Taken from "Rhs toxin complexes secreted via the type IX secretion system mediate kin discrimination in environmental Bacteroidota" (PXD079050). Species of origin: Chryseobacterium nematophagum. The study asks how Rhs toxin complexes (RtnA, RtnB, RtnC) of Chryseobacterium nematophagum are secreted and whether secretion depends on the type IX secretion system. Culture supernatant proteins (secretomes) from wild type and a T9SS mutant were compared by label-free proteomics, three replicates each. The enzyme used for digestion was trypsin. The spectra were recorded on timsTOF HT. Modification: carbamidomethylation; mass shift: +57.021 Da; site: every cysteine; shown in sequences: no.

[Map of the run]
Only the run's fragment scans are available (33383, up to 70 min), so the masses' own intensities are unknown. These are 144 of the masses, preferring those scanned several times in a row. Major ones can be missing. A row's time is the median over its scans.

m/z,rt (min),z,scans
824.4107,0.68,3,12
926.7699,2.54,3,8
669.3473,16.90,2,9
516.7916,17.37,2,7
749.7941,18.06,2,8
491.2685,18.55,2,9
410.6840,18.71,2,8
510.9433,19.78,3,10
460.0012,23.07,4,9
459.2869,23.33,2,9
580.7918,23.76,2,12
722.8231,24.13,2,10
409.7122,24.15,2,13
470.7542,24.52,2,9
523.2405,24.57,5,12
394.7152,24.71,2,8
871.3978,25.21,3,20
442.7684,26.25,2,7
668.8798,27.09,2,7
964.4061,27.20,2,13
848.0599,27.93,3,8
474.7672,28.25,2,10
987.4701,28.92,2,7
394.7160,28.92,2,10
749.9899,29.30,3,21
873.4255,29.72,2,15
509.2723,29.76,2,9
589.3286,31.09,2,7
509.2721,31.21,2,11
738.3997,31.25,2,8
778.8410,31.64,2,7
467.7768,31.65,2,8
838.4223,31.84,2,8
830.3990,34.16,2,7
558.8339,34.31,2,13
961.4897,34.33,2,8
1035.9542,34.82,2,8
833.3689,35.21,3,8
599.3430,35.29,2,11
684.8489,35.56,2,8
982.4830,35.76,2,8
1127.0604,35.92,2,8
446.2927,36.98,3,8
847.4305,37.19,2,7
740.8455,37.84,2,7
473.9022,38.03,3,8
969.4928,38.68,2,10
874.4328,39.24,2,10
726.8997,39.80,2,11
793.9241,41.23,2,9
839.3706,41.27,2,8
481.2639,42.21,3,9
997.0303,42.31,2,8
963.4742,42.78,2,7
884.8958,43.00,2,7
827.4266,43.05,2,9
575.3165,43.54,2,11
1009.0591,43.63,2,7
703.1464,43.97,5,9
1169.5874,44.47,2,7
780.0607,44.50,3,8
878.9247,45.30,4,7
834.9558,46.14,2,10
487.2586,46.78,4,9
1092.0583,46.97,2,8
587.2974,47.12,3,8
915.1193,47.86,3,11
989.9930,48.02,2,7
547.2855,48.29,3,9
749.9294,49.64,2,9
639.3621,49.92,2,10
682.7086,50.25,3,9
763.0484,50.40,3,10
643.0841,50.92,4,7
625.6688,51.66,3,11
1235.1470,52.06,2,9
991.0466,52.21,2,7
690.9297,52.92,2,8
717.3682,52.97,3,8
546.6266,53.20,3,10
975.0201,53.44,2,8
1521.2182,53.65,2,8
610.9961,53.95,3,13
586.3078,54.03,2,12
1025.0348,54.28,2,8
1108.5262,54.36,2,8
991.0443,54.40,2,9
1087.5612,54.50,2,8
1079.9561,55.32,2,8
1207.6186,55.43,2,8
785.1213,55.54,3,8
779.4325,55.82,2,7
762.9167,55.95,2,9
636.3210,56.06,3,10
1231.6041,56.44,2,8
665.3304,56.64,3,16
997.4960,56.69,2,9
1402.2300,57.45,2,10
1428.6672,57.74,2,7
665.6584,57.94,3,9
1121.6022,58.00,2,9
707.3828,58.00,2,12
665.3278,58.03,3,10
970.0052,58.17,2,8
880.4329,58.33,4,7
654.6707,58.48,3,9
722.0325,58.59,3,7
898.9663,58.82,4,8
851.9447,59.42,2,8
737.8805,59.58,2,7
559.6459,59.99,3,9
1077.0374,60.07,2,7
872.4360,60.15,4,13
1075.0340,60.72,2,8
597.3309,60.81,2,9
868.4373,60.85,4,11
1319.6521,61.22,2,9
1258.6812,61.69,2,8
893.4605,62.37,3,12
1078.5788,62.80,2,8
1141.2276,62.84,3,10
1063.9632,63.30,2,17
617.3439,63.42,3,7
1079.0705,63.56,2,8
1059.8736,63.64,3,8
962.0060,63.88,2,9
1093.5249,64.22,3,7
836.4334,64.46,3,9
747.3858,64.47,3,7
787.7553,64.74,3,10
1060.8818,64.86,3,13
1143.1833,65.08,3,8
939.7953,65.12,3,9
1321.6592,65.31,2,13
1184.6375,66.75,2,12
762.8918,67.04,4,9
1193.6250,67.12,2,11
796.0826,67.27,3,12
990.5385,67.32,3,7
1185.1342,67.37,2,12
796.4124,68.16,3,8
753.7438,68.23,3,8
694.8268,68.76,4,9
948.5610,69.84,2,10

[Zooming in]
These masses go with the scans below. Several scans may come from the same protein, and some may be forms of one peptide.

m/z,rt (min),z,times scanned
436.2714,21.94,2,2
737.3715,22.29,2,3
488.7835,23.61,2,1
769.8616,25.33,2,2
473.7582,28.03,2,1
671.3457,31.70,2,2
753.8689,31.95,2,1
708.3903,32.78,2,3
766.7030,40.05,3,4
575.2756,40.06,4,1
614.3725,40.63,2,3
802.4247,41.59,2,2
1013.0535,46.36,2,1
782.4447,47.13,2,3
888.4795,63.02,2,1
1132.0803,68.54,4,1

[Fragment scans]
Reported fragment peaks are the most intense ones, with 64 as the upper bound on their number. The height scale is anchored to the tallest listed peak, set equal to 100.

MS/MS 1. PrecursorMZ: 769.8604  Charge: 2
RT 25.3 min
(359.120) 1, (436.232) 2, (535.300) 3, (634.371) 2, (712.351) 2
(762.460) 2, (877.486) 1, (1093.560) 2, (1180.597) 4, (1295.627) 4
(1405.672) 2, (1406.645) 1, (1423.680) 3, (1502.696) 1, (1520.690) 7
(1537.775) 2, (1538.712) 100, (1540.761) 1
Marked peaks: 436.232 (y3), 535.300 (y4), 634.371 (y5), 762.460 (y6), 877.486 (y7), 1093.560 (y9), 1180.597 (y10), 1295.627 (y11), 1423.680 (y12), 712.351 (y12++), 359.120 (b3), 1405.672 (y12-H2O), 1406.645 (y12-NH3), 1538.712 (precursor)
Candidate sequences:
1) DQDSTDDKVVFNR [near certain]
Source protein: Glutamine--tRNA ligase (D1632_07540, A0A3M7LD86)

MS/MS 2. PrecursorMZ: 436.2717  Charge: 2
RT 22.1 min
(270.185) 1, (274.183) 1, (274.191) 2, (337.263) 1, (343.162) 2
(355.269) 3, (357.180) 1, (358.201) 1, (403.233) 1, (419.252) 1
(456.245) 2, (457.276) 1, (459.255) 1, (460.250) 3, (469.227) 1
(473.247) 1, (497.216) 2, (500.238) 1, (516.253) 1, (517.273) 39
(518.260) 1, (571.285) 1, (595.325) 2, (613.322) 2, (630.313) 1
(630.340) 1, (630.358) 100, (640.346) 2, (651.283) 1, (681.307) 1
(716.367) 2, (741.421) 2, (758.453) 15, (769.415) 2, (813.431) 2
Marked peaks: 274.191 (y2), 403.233 (y3), 460.250 (y4), 517.273 (y5), 630.358 (y6), 758.453 (y7), 355.269 (b3), 500.238 (y5-NH3), 613.322 (y6-NH3), 741.421 (y7-NH3), 337.263 (b3-H2O), 343.162 (internal GGEV), 357.180 (internal LGGE)
Candidate sequences:
1) LKLGGEVR [near certain]
Source protein: Glutamine--tRNA ligase (D1632_07540, A0A3M7LD86)

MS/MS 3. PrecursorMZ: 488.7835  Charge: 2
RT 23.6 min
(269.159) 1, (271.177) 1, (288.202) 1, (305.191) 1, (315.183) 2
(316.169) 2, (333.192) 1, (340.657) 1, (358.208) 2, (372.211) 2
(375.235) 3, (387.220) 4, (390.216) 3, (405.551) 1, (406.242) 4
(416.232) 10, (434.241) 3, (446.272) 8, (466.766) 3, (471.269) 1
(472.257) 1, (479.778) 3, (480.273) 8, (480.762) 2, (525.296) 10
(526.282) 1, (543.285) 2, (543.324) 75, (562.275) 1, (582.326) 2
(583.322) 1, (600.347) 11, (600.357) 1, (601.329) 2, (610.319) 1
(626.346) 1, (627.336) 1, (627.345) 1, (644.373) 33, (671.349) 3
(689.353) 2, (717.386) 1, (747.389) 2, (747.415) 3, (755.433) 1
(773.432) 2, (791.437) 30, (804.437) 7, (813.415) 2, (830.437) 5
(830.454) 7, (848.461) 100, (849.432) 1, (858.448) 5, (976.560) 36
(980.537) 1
Marked peaks: 288.202 (y2), 375.235 (y3), 446.272 (y4), 543.324 (y5), 644.373 (y6), 791.437 (y7), 848.461 (y8), 333.192 (b3), 434.241 (b4), 689.353 (b7), 271.177 (y2-NH3), 358.208 (y3-NH3), 627.345 (y6-NH3), 773.432 (y7-H2O), 387.220 (y7-H2O++), 830.454 (y8-H2O), 315.183 (b3-H2O), 316.169 (b3-NH3), 416.232 (b4-H2O), 671.349 (b7-H2O), 406.242 (a4), 479.778 (precursor-H2O++), 480.273 (precursor-NH3++), 976.560 (precursor)
Candidate sequences:
1) KGFTPASIR [near certain]
Source protein: Glutamine--tRNA ligase (D1632_07540, A0A3M7LD86)

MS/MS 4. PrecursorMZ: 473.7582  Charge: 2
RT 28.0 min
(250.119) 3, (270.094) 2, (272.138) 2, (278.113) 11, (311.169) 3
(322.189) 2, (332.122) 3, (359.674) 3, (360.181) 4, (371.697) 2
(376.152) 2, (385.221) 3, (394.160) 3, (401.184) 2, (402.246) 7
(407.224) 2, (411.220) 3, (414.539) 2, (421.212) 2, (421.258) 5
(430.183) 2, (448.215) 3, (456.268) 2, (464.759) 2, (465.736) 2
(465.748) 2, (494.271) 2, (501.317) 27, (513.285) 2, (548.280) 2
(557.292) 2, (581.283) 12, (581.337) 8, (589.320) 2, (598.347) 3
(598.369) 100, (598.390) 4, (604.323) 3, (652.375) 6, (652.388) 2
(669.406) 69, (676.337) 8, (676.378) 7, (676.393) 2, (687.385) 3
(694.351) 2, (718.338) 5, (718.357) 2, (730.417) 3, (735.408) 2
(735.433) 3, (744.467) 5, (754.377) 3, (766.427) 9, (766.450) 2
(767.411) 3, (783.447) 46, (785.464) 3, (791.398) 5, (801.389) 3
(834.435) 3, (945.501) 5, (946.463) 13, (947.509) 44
Marked peaks: 402.246 (y3), 501.317 (y4), 598.369 (y5), 669.406 (y6), 783.447 (y7), 278.113 (b2), 385.221 (y3-NH3), 581.337 (y5-NH3), 652.375 (y6-NH3), 766.427 (y7-NH3), 332.122 (b3-NH3), 250.119 (a2), 464.759 (precursor-H2O++), 311.169 (internal PVN)
Candidate sequences:
1) YNAPVNLR [near certain]
Source protein: Glutamine--tRNA ligase (D1632_07540, A0A3M7LD86)

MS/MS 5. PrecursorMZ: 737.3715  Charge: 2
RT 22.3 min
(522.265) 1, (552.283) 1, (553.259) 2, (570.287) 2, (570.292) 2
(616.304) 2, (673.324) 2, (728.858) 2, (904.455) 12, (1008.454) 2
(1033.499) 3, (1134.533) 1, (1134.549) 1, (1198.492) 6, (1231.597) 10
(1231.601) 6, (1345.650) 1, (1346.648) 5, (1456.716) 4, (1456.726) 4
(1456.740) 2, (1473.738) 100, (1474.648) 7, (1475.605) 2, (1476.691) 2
Marked peaks: 522.265 (y4), 904.455 (y8), 1033.499 (y9), 1134.549 (y10), 1231.597 (y11), 616.304 (y11++), 1345.650 (y12), 673.324 (y12++), 570.287 (b5), 552.283 (b5-H2O), 553.259 (b5-NH3), 728.858 (precursor-NH3++), 1473.738 (precursor)
Candidate sequences:
1) KNPTEPGVESPYR [near certain]
Source protein: Glutamine--tRNA ligase (D1632_07540, A0A3M7LD86)

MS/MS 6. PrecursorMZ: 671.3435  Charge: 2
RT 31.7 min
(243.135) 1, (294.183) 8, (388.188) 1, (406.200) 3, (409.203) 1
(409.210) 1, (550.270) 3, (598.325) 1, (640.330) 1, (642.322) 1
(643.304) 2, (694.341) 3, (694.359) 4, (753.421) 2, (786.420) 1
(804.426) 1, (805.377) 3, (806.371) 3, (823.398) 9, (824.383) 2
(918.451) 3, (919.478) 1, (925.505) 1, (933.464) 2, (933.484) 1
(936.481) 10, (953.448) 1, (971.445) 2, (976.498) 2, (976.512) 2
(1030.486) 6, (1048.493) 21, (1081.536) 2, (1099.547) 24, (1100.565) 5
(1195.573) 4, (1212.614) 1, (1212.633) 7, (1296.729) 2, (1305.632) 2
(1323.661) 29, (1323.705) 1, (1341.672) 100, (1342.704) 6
Marked peaks: 294.183 (y2), 409.210 (y3), 694.359 (y5), 823.398 (y6), 936.481 (y7), 1099.547 (y8), 1212.633 (y9), 243.135 (b2), 406.200 (b3), 804.426 (b6), 933.464 (b7), 1048.493 (b8), 1195.573 (b9), 806.371 (y6-NH3), 1081.536 (y8-H2O), 388.188 (b3-H2O), 786.420 (b6-H2O), 1030.486 (b8-H2O), 1341.672 (precursor)
Candidate sequences:
1) ELYIEREDFK [near certain]
Source protein: Glutamine--tRNA ligase (D1632_07540, A0A3M7LD86)

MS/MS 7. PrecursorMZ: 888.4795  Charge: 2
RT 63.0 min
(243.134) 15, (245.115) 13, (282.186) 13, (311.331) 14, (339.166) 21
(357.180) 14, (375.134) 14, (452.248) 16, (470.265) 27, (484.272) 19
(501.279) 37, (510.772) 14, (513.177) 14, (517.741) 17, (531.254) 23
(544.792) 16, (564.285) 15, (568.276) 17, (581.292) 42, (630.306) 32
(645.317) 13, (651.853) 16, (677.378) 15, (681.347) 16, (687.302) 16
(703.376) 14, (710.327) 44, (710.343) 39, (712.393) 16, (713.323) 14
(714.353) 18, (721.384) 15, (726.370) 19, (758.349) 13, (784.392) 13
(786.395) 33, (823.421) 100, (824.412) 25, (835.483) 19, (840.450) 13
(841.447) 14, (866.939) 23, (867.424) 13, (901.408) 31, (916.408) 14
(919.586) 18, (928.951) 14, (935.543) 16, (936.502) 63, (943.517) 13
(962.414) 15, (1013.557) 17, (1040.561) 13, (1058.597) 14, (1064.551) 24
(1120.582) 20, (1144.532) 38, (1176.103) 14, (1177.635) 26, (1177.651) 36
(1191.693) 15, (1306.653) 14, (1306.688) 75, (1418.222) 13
Marked peaks: 581.292 (y4), 710.327 (y5), 823.421 (y6), 936.502 (y7), 1064.551 (y8), 1177.635 (y9), 1306.688 (y10), 357.180 (b3), 470.265 (b4), 712.393 (b6), 840.450 (b7), 339.166 (b3-H2O), 452.248 (b4-H2O), 1177.651 (b10-H2O)
Candidate sequences:
1) ENLIELQLLEFCVR [near certain]
Source protein: Glutamine--tRNA ligase (D1632_07540, A0A3M7LD86)

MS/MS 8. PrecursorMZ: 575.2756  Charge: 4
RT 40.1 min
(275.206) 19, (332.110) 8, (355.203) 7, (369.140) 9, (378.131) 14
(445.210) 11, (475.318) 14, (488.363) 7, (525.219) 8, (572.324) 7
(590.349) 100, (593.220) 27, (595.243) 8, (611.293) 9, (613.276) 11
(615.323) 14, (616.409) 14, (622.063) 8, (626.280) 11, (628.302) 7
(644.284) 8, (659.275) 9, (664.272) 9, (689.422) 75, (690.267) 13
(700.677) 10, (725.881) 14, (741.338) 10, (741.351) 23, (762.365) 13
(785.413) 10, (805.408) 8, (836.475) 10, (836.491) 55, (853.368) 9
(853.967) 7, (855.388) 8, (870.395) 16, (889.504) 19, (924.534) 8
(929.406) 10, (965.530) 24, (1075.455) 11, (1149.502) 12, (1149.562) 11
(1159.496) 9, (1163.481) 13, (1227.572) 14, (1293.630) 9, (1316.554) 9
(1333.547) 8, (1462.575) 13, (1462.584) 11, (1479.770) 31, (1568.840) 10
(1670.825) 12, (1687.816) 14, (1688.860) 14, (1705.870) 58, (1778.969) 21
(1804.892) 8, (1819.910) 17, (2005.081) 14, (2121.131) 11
Marked peaks: 275.206 (y2), 475.318 (y4), 590.349 (y5), 689.422 (y6), 836.491 (y7), 965.530 (y8), 1479.770 (y12), 1705.870 (y14), 1819.910 (y15), 378.131 (b3), 593.220 (b5), 690.267 (b6), 1333.547 (b11), 1462.584 (b12), 1688.860 (y14-NH3), 929.406 (b8-H2O), 1316.554 (b11-NH3), 332.110 (internal DDT), 741.338 (internal PEKEEQ)
Candidate sequences:
1) FDDTNPEKEEQEFVDSIKK [near certain]
Source protein: Glutamine--tRNA ligase (D1632_07540, A0A3M7LD86)

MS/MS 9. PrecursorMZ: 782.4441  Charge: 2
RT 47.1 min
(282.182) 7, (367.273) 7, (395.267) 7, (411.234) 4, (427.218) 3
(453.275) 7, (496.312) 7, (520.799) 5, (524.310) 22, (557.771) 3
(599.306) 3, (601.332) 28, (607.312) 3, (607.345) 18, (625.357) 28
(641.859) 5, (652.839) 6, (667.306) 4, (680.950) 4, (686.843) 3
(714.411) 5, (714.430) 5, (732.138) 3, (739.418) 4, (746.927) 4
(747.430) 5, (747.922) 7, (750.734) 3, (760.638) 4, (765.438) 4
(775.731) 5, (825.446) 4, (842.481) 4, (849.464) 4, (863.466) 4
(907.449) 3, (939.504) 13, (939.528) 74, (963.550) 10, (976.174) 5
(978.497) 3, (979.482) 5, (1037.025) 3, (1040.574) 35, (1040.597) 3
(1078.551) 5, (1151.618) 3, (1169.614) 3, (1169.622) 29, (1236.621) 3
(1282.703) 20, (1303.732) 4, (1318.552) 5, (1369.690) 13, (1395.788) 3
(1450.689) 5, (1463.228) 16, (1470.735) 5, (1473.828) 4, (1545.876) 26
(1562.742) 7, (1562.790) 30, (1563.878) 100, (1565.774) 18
Marked peaks: 601.332 (y5), 714.411 (y6), 842.481 (y7), 939.528 (y8), 1040.574 (y9), 520.799 (y9++), 1169.614 (y10), 1282.703 (y11), 641.859 (y11++), 1395.788 (y12), 746.927 (y13++), 282.182 (b3), 395.267 (b4), 524.310 (b5), 625.357 (b6), 963.550 (b9), 825.446 (y7-NH3), 1151.618 (y10-H2O), 607.345 (b6-H2O), 367.273 (a4), 496.312 (a5), 1563.878 (precursor), 453.275 (internal PILE), 747.430 (y13++ 13C)
Candidate sequences:
1) APILETPQIPSLER [near certain]
Source protein: Phosphoribosyl-ATP pyrophosphohydrolase (D1632_11035, A0A3M7LF24)
Probable second peptide in the scan: SLPETKPYHFNIIDTPGHVDFTVEVNR/4 at m/z 782.15, with 427.218 (b4), 979.482 (y8), 1078.551 (y9), 1369.690 (y12), 1470.735 (y13)

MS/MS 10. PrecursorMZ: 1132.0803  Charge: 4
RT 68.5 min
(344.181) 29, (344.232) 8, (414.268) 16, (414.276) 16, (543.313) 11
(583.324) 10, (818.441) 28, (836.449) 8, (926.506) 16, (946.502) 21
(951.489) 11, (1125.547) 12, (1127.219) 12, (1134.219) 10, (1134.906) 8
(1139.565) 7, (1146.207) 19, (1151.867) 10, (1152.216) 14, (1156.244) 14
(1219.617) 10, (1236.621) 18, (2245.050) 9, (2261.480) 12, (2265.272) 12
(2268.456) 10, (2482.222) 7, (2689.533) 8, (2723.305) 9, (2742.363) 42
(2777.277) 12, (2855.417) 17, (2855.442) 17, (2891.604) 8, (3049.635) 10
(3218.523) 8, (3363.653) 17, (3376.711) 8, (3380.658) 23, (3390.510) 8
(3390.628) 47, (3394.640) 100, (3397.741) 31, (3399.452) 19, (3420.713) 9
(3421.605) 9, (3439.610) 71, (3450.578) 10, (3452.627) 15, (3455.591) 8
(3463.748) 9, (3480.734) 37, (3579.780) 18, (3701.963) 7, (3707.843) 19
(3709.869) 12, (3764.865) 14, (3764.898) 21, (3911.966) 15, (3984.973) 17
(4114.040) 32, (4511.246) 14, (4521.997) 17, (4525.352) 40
Marked peaks: 414.268 (y4), 543.313 (y5), 818.441 (y8), 946.502 (y9), 1139.565 (y31+++), 2855.417 (b24), 3480.734 (b30), 3579.780 (b31), 3707.843 (b32), 1236.621 (b32+++), 3764.865 (b33), 3911.966 (b34), 3363.653 (b29-H2O)
Candidate sequences:
1) IYDKLFTVEQPDAEKDVDFLNFINPDSVQVVQGFAEPGLK [toss-up]
Source protein: Glutamine--tRNA ligase (D1632_07540, A0A3M7LD86), if the peptide is right

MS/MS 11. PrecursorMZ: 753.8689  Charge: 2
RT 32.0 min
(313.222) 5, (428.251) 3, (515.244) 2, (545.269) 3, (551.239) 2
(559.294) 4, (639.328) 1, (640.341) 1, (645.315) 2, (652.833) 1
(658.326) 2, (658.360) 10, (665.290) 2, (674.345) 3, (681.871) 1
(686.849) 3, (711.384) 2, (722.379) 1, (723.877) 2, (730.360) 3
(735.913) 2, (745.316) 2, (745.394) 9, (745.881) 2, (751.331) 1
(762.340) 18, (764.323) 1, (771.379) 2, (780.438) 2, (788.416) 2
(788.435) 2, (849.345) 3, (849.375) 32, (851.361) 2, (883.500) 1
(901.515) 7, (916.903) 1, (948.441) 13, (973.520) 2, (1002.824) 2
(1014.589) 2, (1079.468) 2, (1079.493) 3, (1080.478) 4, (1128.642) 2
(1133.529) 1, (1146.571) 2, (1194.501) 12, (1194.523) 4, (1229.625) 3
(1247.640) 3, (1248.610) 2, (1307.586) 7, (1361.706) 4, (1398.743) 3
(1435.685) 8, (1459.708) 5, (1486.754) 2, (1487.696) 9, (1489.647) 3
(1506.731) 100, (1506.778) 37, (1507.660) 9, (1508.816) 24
Marked peaks: 551.239 (y4), 665.290 (y5), 762.340 (y6), 849.375 (y7), 948.441 (y8), 1079.468 (y9), 1194.501 (y10), 1307.586 (y11), 1435.685 (y12), 313.222 (b3), 428.251 (b4), 559.294 (b5), 658.360 (b6), 745.394 (b7), 745.316 (y6-NH3), 640.341 (b6-H2O), 1506.731 (precursor)
Candidate sequences:
1) AKIDMVSPNMNMR [near certain]
Source protein: Glutamine--tRNA ligase (D1632_07540, A0A3M7LD86)

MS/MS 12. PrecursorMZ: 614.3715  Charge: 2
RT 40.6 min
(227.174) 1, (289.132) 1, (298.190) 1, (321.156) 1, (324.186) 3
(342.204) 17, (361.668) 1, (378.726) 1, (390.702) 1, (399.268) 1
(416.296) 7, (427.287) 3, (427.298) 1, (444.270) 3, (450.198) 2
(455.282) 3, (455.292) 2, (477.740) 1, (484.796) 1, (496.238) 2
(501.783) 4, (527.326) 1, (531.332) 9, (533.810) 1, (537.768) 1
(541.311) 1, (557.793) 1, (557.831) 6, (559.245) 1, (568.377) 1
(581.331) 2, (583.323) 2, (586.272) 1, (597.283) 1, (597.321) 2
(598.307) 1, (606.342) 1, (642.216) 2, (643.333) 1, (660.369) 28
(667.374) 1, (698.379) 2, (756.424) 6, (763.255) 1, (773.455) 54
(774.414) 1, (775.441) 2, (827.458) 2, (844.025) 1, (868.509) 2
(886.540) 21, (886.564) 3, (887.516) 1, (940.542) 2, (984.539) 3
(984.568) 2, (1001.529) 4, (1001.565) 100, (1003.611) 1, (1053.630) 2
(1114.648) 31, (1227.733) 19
Marked peaks: 416.296 (y3), 531.332 (y4), 660.369 (y5), 773.455 (y6), 886.540 (y7), 1001.565 (y8), 1114.648 (y9), 557.831 (y9++), 227.174 (b2), 342.204 (b3), 455.282 (b4), 568.377 (b5), 940.542 (b8), 1053.630 (b9), 399.268 (y3-NH3), 643.333 (y5-NH3), 756.424 (y6-NH3), 984.539 (y8-NH3), 1227.733 (precursor)
Candidate sequences:
1) IIDILEDKIR [near certain]
Source protein: RNA-binding protein (D1632_12145, A0A3M7L6K9)

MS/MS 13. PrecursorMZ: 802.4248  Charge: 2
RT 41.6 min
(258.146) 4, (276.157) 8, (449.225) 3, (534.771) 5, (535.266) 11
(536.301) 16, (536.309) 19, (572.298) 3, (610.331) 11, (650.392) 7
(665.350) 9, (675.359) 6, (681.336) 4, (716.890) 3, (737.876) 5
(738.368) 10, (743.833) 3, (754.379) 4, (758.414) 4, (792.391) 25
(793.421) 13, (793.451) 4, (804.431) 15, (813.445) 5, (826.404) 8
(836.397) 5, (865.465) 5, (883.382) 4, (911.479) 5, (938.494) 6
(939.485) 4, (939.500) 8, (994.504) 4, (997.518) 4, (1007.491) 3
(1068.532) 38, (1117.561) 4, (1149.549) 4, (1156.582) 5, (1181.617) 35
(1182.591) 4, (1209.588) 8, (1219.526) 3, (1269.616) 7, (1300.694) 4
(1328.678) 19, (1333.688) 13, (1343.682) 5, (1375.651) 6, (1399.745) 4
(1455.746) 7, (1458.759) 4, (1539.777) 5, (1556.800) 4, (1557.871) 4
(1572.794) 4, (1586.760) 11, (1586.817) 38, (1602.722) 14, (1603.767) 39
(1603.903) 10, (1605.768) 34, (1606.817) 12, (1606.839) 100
Marked peaks: 276.157 (y2), 536.309 (y4), 665.350 (y5), 865.465 (y7), 994.504 (y8), 1333.688 (y11), 610.331 (b5), 826.404 (b7), 939.485 (b8), 1068.532 (b9), 534.771 (b9++), 1181.617 (b10), 1328.678 (b11), 258.146 (y2-H2O), 1300.694 (a11), 793.421 (precursor-H2O++)
Candidate sequences:
1) NRPIEESLELFEK [near certain]
Source protein: Glutamine--tRNA ligase (D1632_07540, A0A3M7LD86)

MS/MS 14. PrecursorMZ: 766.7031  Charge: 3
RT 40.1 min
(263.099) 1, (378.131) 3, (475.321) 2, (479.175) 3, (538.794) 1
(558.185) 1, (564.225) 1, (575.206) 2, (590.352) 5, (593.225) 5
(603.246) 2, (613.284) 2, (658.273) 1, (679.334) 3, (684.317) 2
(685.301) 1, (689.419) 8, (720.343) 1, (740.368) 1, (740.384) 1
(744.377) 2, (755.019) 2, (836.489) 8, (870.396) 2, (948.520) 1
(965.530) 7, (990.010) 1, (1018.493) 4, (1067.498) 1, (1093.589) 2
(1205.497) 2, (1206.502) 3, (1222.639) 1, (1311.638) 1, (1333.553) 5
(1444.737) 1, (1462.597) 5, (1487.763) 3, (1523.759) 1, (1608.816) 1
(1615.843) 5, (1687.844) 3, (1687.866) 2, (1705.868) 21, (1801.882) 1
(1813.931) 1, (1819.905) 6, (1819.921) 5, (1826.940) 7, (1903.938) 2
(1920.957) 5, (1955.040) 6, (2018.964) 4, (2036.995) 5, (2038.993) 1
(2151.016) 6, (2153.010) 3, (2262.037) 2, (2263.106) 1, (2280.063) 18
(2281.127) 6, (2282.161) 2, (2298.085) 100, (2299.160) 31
Same neutral mass as scan 8, in a different charge state and at about the same time. The peaks in common include that scan's b12, y4, y5, y6, y7, y8, y14 and y15.
Marked peaks: 475.321 (y4), 590.352 (y5), 689.419 (y6), 836.489 (y7), 965.530 (y8), 1093.589 (y9), 1222.639 (y10), 740.384 (y12++), 1608.816 (y13), 1705.868 (y14), 1819.905 (y15), 1920.957 (y16), 1018.493 (y17++), 679.334 (y17+++), 2151.016 (y18), 263.099 (b2), 378.131 (b3), 479.175 (b4), 593.225 (b5), 1205.497 (b10), 603.246 (b10++), 1333.553 (b11), 1462.597 (b12), 1687.844 (y14-H2O), 1801.882 (y15-H2O), 1903.938 (y16-NH3), 2018.964 (y17-NH3), 575.206 (b5-H2O), 658.273 (b11-H2O++), 1067.498 (b18-H2O++), 2298.085 (precursor), 613.284 (internal PEKEE), 1206.502 (b10 13C)
Candidate sequences:
1) FDDTNPEKEEQEFVDSIKK [near certain]
Source protein: Glutamine--tRNA ligase (D1632_07540, A0A3M7LD86)

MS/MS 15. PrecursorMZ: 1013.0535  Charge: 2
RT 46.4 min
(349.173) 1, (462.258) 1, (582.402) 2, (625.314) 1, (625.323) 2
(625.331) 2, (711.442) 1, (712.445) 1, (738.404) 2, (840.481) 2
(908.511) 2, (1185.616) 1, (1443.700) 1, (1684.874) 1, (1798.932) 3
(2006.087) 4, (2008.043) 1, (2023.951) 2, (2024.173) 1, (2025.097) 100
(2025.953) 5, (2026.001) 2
Marked peaks: 349.173 (y3), 462.258 (y4), 625.323 (y5), 738.404 (y6), 908.511 (y8), 1185.616 (y10), 1443.700 (y12), 1684.874 (y14), 1798.932 (y15), 582.402 (b5), 711.442 (b6), 840.481 (b7), 2025.097 (precursor)
Candidate sequences:
1) ILNKLEENYGLLYLSDK [very likely]
Source protein: RNA-binding protein (D1632_12145, A0A3M7L6K9)

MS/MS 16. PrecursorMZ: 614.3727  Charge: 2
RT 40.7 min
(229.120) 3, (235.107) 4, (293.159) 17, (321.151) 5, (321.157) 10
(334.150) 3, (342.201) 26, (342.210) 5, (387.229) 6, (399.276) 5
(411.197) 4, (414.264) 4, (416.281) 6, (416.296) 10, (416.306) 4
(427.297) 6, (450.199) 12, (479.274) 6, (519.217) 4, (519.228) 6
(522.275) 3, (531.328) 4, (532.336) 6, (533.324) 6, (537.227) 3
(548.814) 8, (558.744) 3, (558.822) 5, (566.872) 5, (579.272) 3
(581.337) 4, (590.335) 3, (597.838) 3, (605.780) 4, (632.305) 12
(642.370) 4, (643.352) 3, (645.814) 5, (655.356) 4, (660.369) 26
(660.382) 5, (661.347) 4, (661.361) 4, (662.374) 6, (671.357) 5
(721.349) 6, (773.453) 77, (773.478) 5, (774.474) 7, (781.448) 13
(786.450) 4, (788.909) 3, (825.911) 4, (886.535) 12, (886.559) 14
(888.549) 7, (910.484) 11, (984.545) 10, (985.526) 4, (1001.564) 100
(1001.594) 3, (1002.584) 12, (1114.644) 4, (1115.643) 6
The same precursor as scan 12 and at about the same time. Recurring here: that scan's b3, y3, y4, y5, y6, y7, y8 and y9.
Marked peaks: 416.296 (y3), 531.328 (y4), 660.369 (y5), 773.453 (y6), 387.229 (y6++), 886.535 (y7), 1001.564 (y8), 1114.644 (y9), 342.201 (b3), 399.276 (y3-NH3), 984.545 (y8-NH3), 548.814 (y9-H2O++), 229.120 (internal ID), 1115.643 (y9 13C)
Candidate sequences:
1) IIDILEDKIR [near certain]
Source protein: RNA-binding protein (D1632_12145, A0A3M7L6K9)

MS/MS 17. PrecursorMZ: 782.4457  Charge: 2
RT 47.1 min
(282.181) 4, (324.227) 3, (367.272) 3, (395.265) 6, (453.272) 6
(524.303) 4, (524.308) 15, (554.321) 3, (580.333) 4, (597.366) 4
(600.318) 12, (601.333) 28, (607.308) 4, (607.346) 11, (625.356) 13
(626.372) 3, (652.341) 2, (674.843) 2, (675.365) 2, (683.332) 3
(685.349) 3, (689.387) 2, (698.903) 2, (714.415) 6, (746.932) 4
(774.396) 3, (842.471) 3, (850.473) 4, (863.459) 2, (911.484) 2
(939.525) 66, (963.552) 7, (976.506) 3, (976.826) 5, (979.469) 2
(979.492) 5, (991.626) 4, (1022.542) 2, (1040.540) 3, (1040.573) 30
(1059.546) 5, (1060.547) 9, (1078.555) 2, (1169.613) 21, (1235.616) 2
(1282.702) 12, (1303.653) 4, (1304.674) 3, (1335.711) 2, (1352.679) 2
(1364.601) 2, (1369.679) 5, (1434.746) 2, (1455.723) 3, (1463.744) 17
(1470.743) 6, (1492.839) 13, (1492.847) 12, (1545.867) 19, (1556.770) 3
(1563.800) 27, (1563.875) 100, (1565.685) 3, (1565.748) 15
The same precursor as scan 9 and at about the same time. Recurring here: scan 9's b9, y5, y6, y7, y8, y9, y10 and y11.
Marked peaks: 601.333 (y5), 714.415 (y6), 842.471 (y7), 939.525 (y8), 1040.573 (y9), 1169.613 (y10), 1282.702 (y11), 1492.839 (y13), 282.181 (b3), 395.265 (b4), 524.308 (b5), 625.356 (b6), 850.473 (b8), 963.552 (b9), 689.387 (y12-H2O++), 607.346 (b6-H2O), 367.272 (a4), 1563.875 (precursor), 324.227 (internal PIL), 453.272 (internal PILE), 554.321 (internal PILET)
Candidate sequences:
1) APILETPQIPSLER [near certain]
Source protein: Phosphoribosyl-ATP pyrophosphohydrolase (D1632_11035, A0A3M7LF24)

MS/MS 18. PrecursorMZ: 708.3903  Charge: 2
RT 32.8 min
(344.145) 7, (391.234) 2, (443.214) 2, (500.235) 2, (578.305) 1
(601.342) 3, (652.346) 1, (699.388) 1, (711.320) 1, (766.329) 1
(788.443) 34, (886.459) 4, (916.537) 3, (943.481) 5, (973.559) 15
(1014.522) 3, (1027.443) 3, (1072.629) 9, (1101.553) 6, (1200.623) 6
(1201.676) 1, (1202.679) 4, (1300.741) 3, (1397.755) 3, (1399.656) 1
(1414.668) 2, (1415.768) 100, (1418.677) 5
Marked peaks: 578.305 (y4), 788.443 (y6), 916.537 (y7), 973.559 (y8), 1072.629 (y9), 1201.676 (y10), 601.342 (y10++), 1300.741 (y11), 344.145 (b3), 443.214 (b4), 500.235 (b5), 699.388 (precursor-H2O++), 1415.768 (precursor)
Candidate sequences:
1) DVEVGKPLQFQR [near certain]
Source protein: Glutamine--tRNA ligase (D1632_07540, A0A3M7LD86)

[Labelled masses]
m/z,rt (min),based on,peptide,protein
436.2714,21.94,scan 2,LKLGGEVR,Glutamine--tRNA ligase (A0A3M7LD86)
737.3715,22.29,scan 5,KNPTEPGVESPYR,Glutamine--tRNA ligase (A0A3M7LD86)
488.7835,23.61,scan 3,KGFTPASIR,Glutamine--tRNA ligase (A0A3M7LD86)
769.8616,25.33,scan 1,DQDSTDDKVVFNR,Glutamine--tRNA ligase (A0A3M7LD86)
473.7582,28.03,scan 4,YNAPVNLR,Glutamine--tRNA ligase (A0A3M7LD86)
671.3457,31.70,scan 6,ELYIEREDFK,Glutamine--tRNA ligase (A0A3M7LD86)
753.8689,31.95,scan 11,AKIDMVSPNMNMR,Glutamine--tRNA ligase (A0A3M7LD86)
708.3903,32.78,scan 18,DVEVGKPLQFQR,Glutamine--tRNA ligase (A0A3M7LD86)
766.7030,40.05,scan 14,FDDTNPEKEEQEFVDSIKK,Glutamine--tRNA ligase (A0A3M7LD86)
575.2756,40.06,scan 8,FDDTNPEKEEQEFVDSIKK,Glutamine--tRNA ligase (A0A3M7LD86)
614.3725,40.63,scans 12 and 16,IIDILEDKIR,RNA-binding protein (A0A3M7L6K9)
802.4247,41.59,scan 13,NRPIEESLELFEK,Glutamine--tRNA ligase (A0A3M7LD86)
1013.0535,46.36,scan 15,ILNKLEENYGLLYLSDK,RNA-binding protein (A0A3M7L6K9)
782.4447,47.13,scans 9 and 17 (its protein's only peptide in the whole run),APILETPQIPSLER,Phosphoribosyl-ATP pyrophosphohydrolase (A0A3M7LF24) (rests on one peptide)
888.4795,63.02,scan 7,ENLIELQLLEFCVR,Glutamine--tRNA ligase (A0A3M7LD86)
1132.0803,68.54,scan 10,IYDKLFTVEQPDAEKDVDFLNFINPDSVQVVQGFAEPGLK (uncertain),"Glutamine--tRNA ligase (A0A3M7LD86), if the peptide is right"

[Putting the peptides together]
- Scans 1, 2, 3, 4, 5, 6, 7, 8, 11, 13, 14 and 18: 11 peptides of Glutamine--tRNA ligase (D1632_07540, A0A3M7LD86). These scans cover residues 58-84, 134-159, 174-186, 301-309, 321-334, 387-396, 406-413, 516-527 and 534-546 of its 557 residues. Scan 10 may belong here too.
- Scans 12, 15 and 16: 2 peptides of RNA-binding protein (D1632_12145, A0A3M7L6K9). These scans cover residues 218-234 and 263-272 of its 274 residues.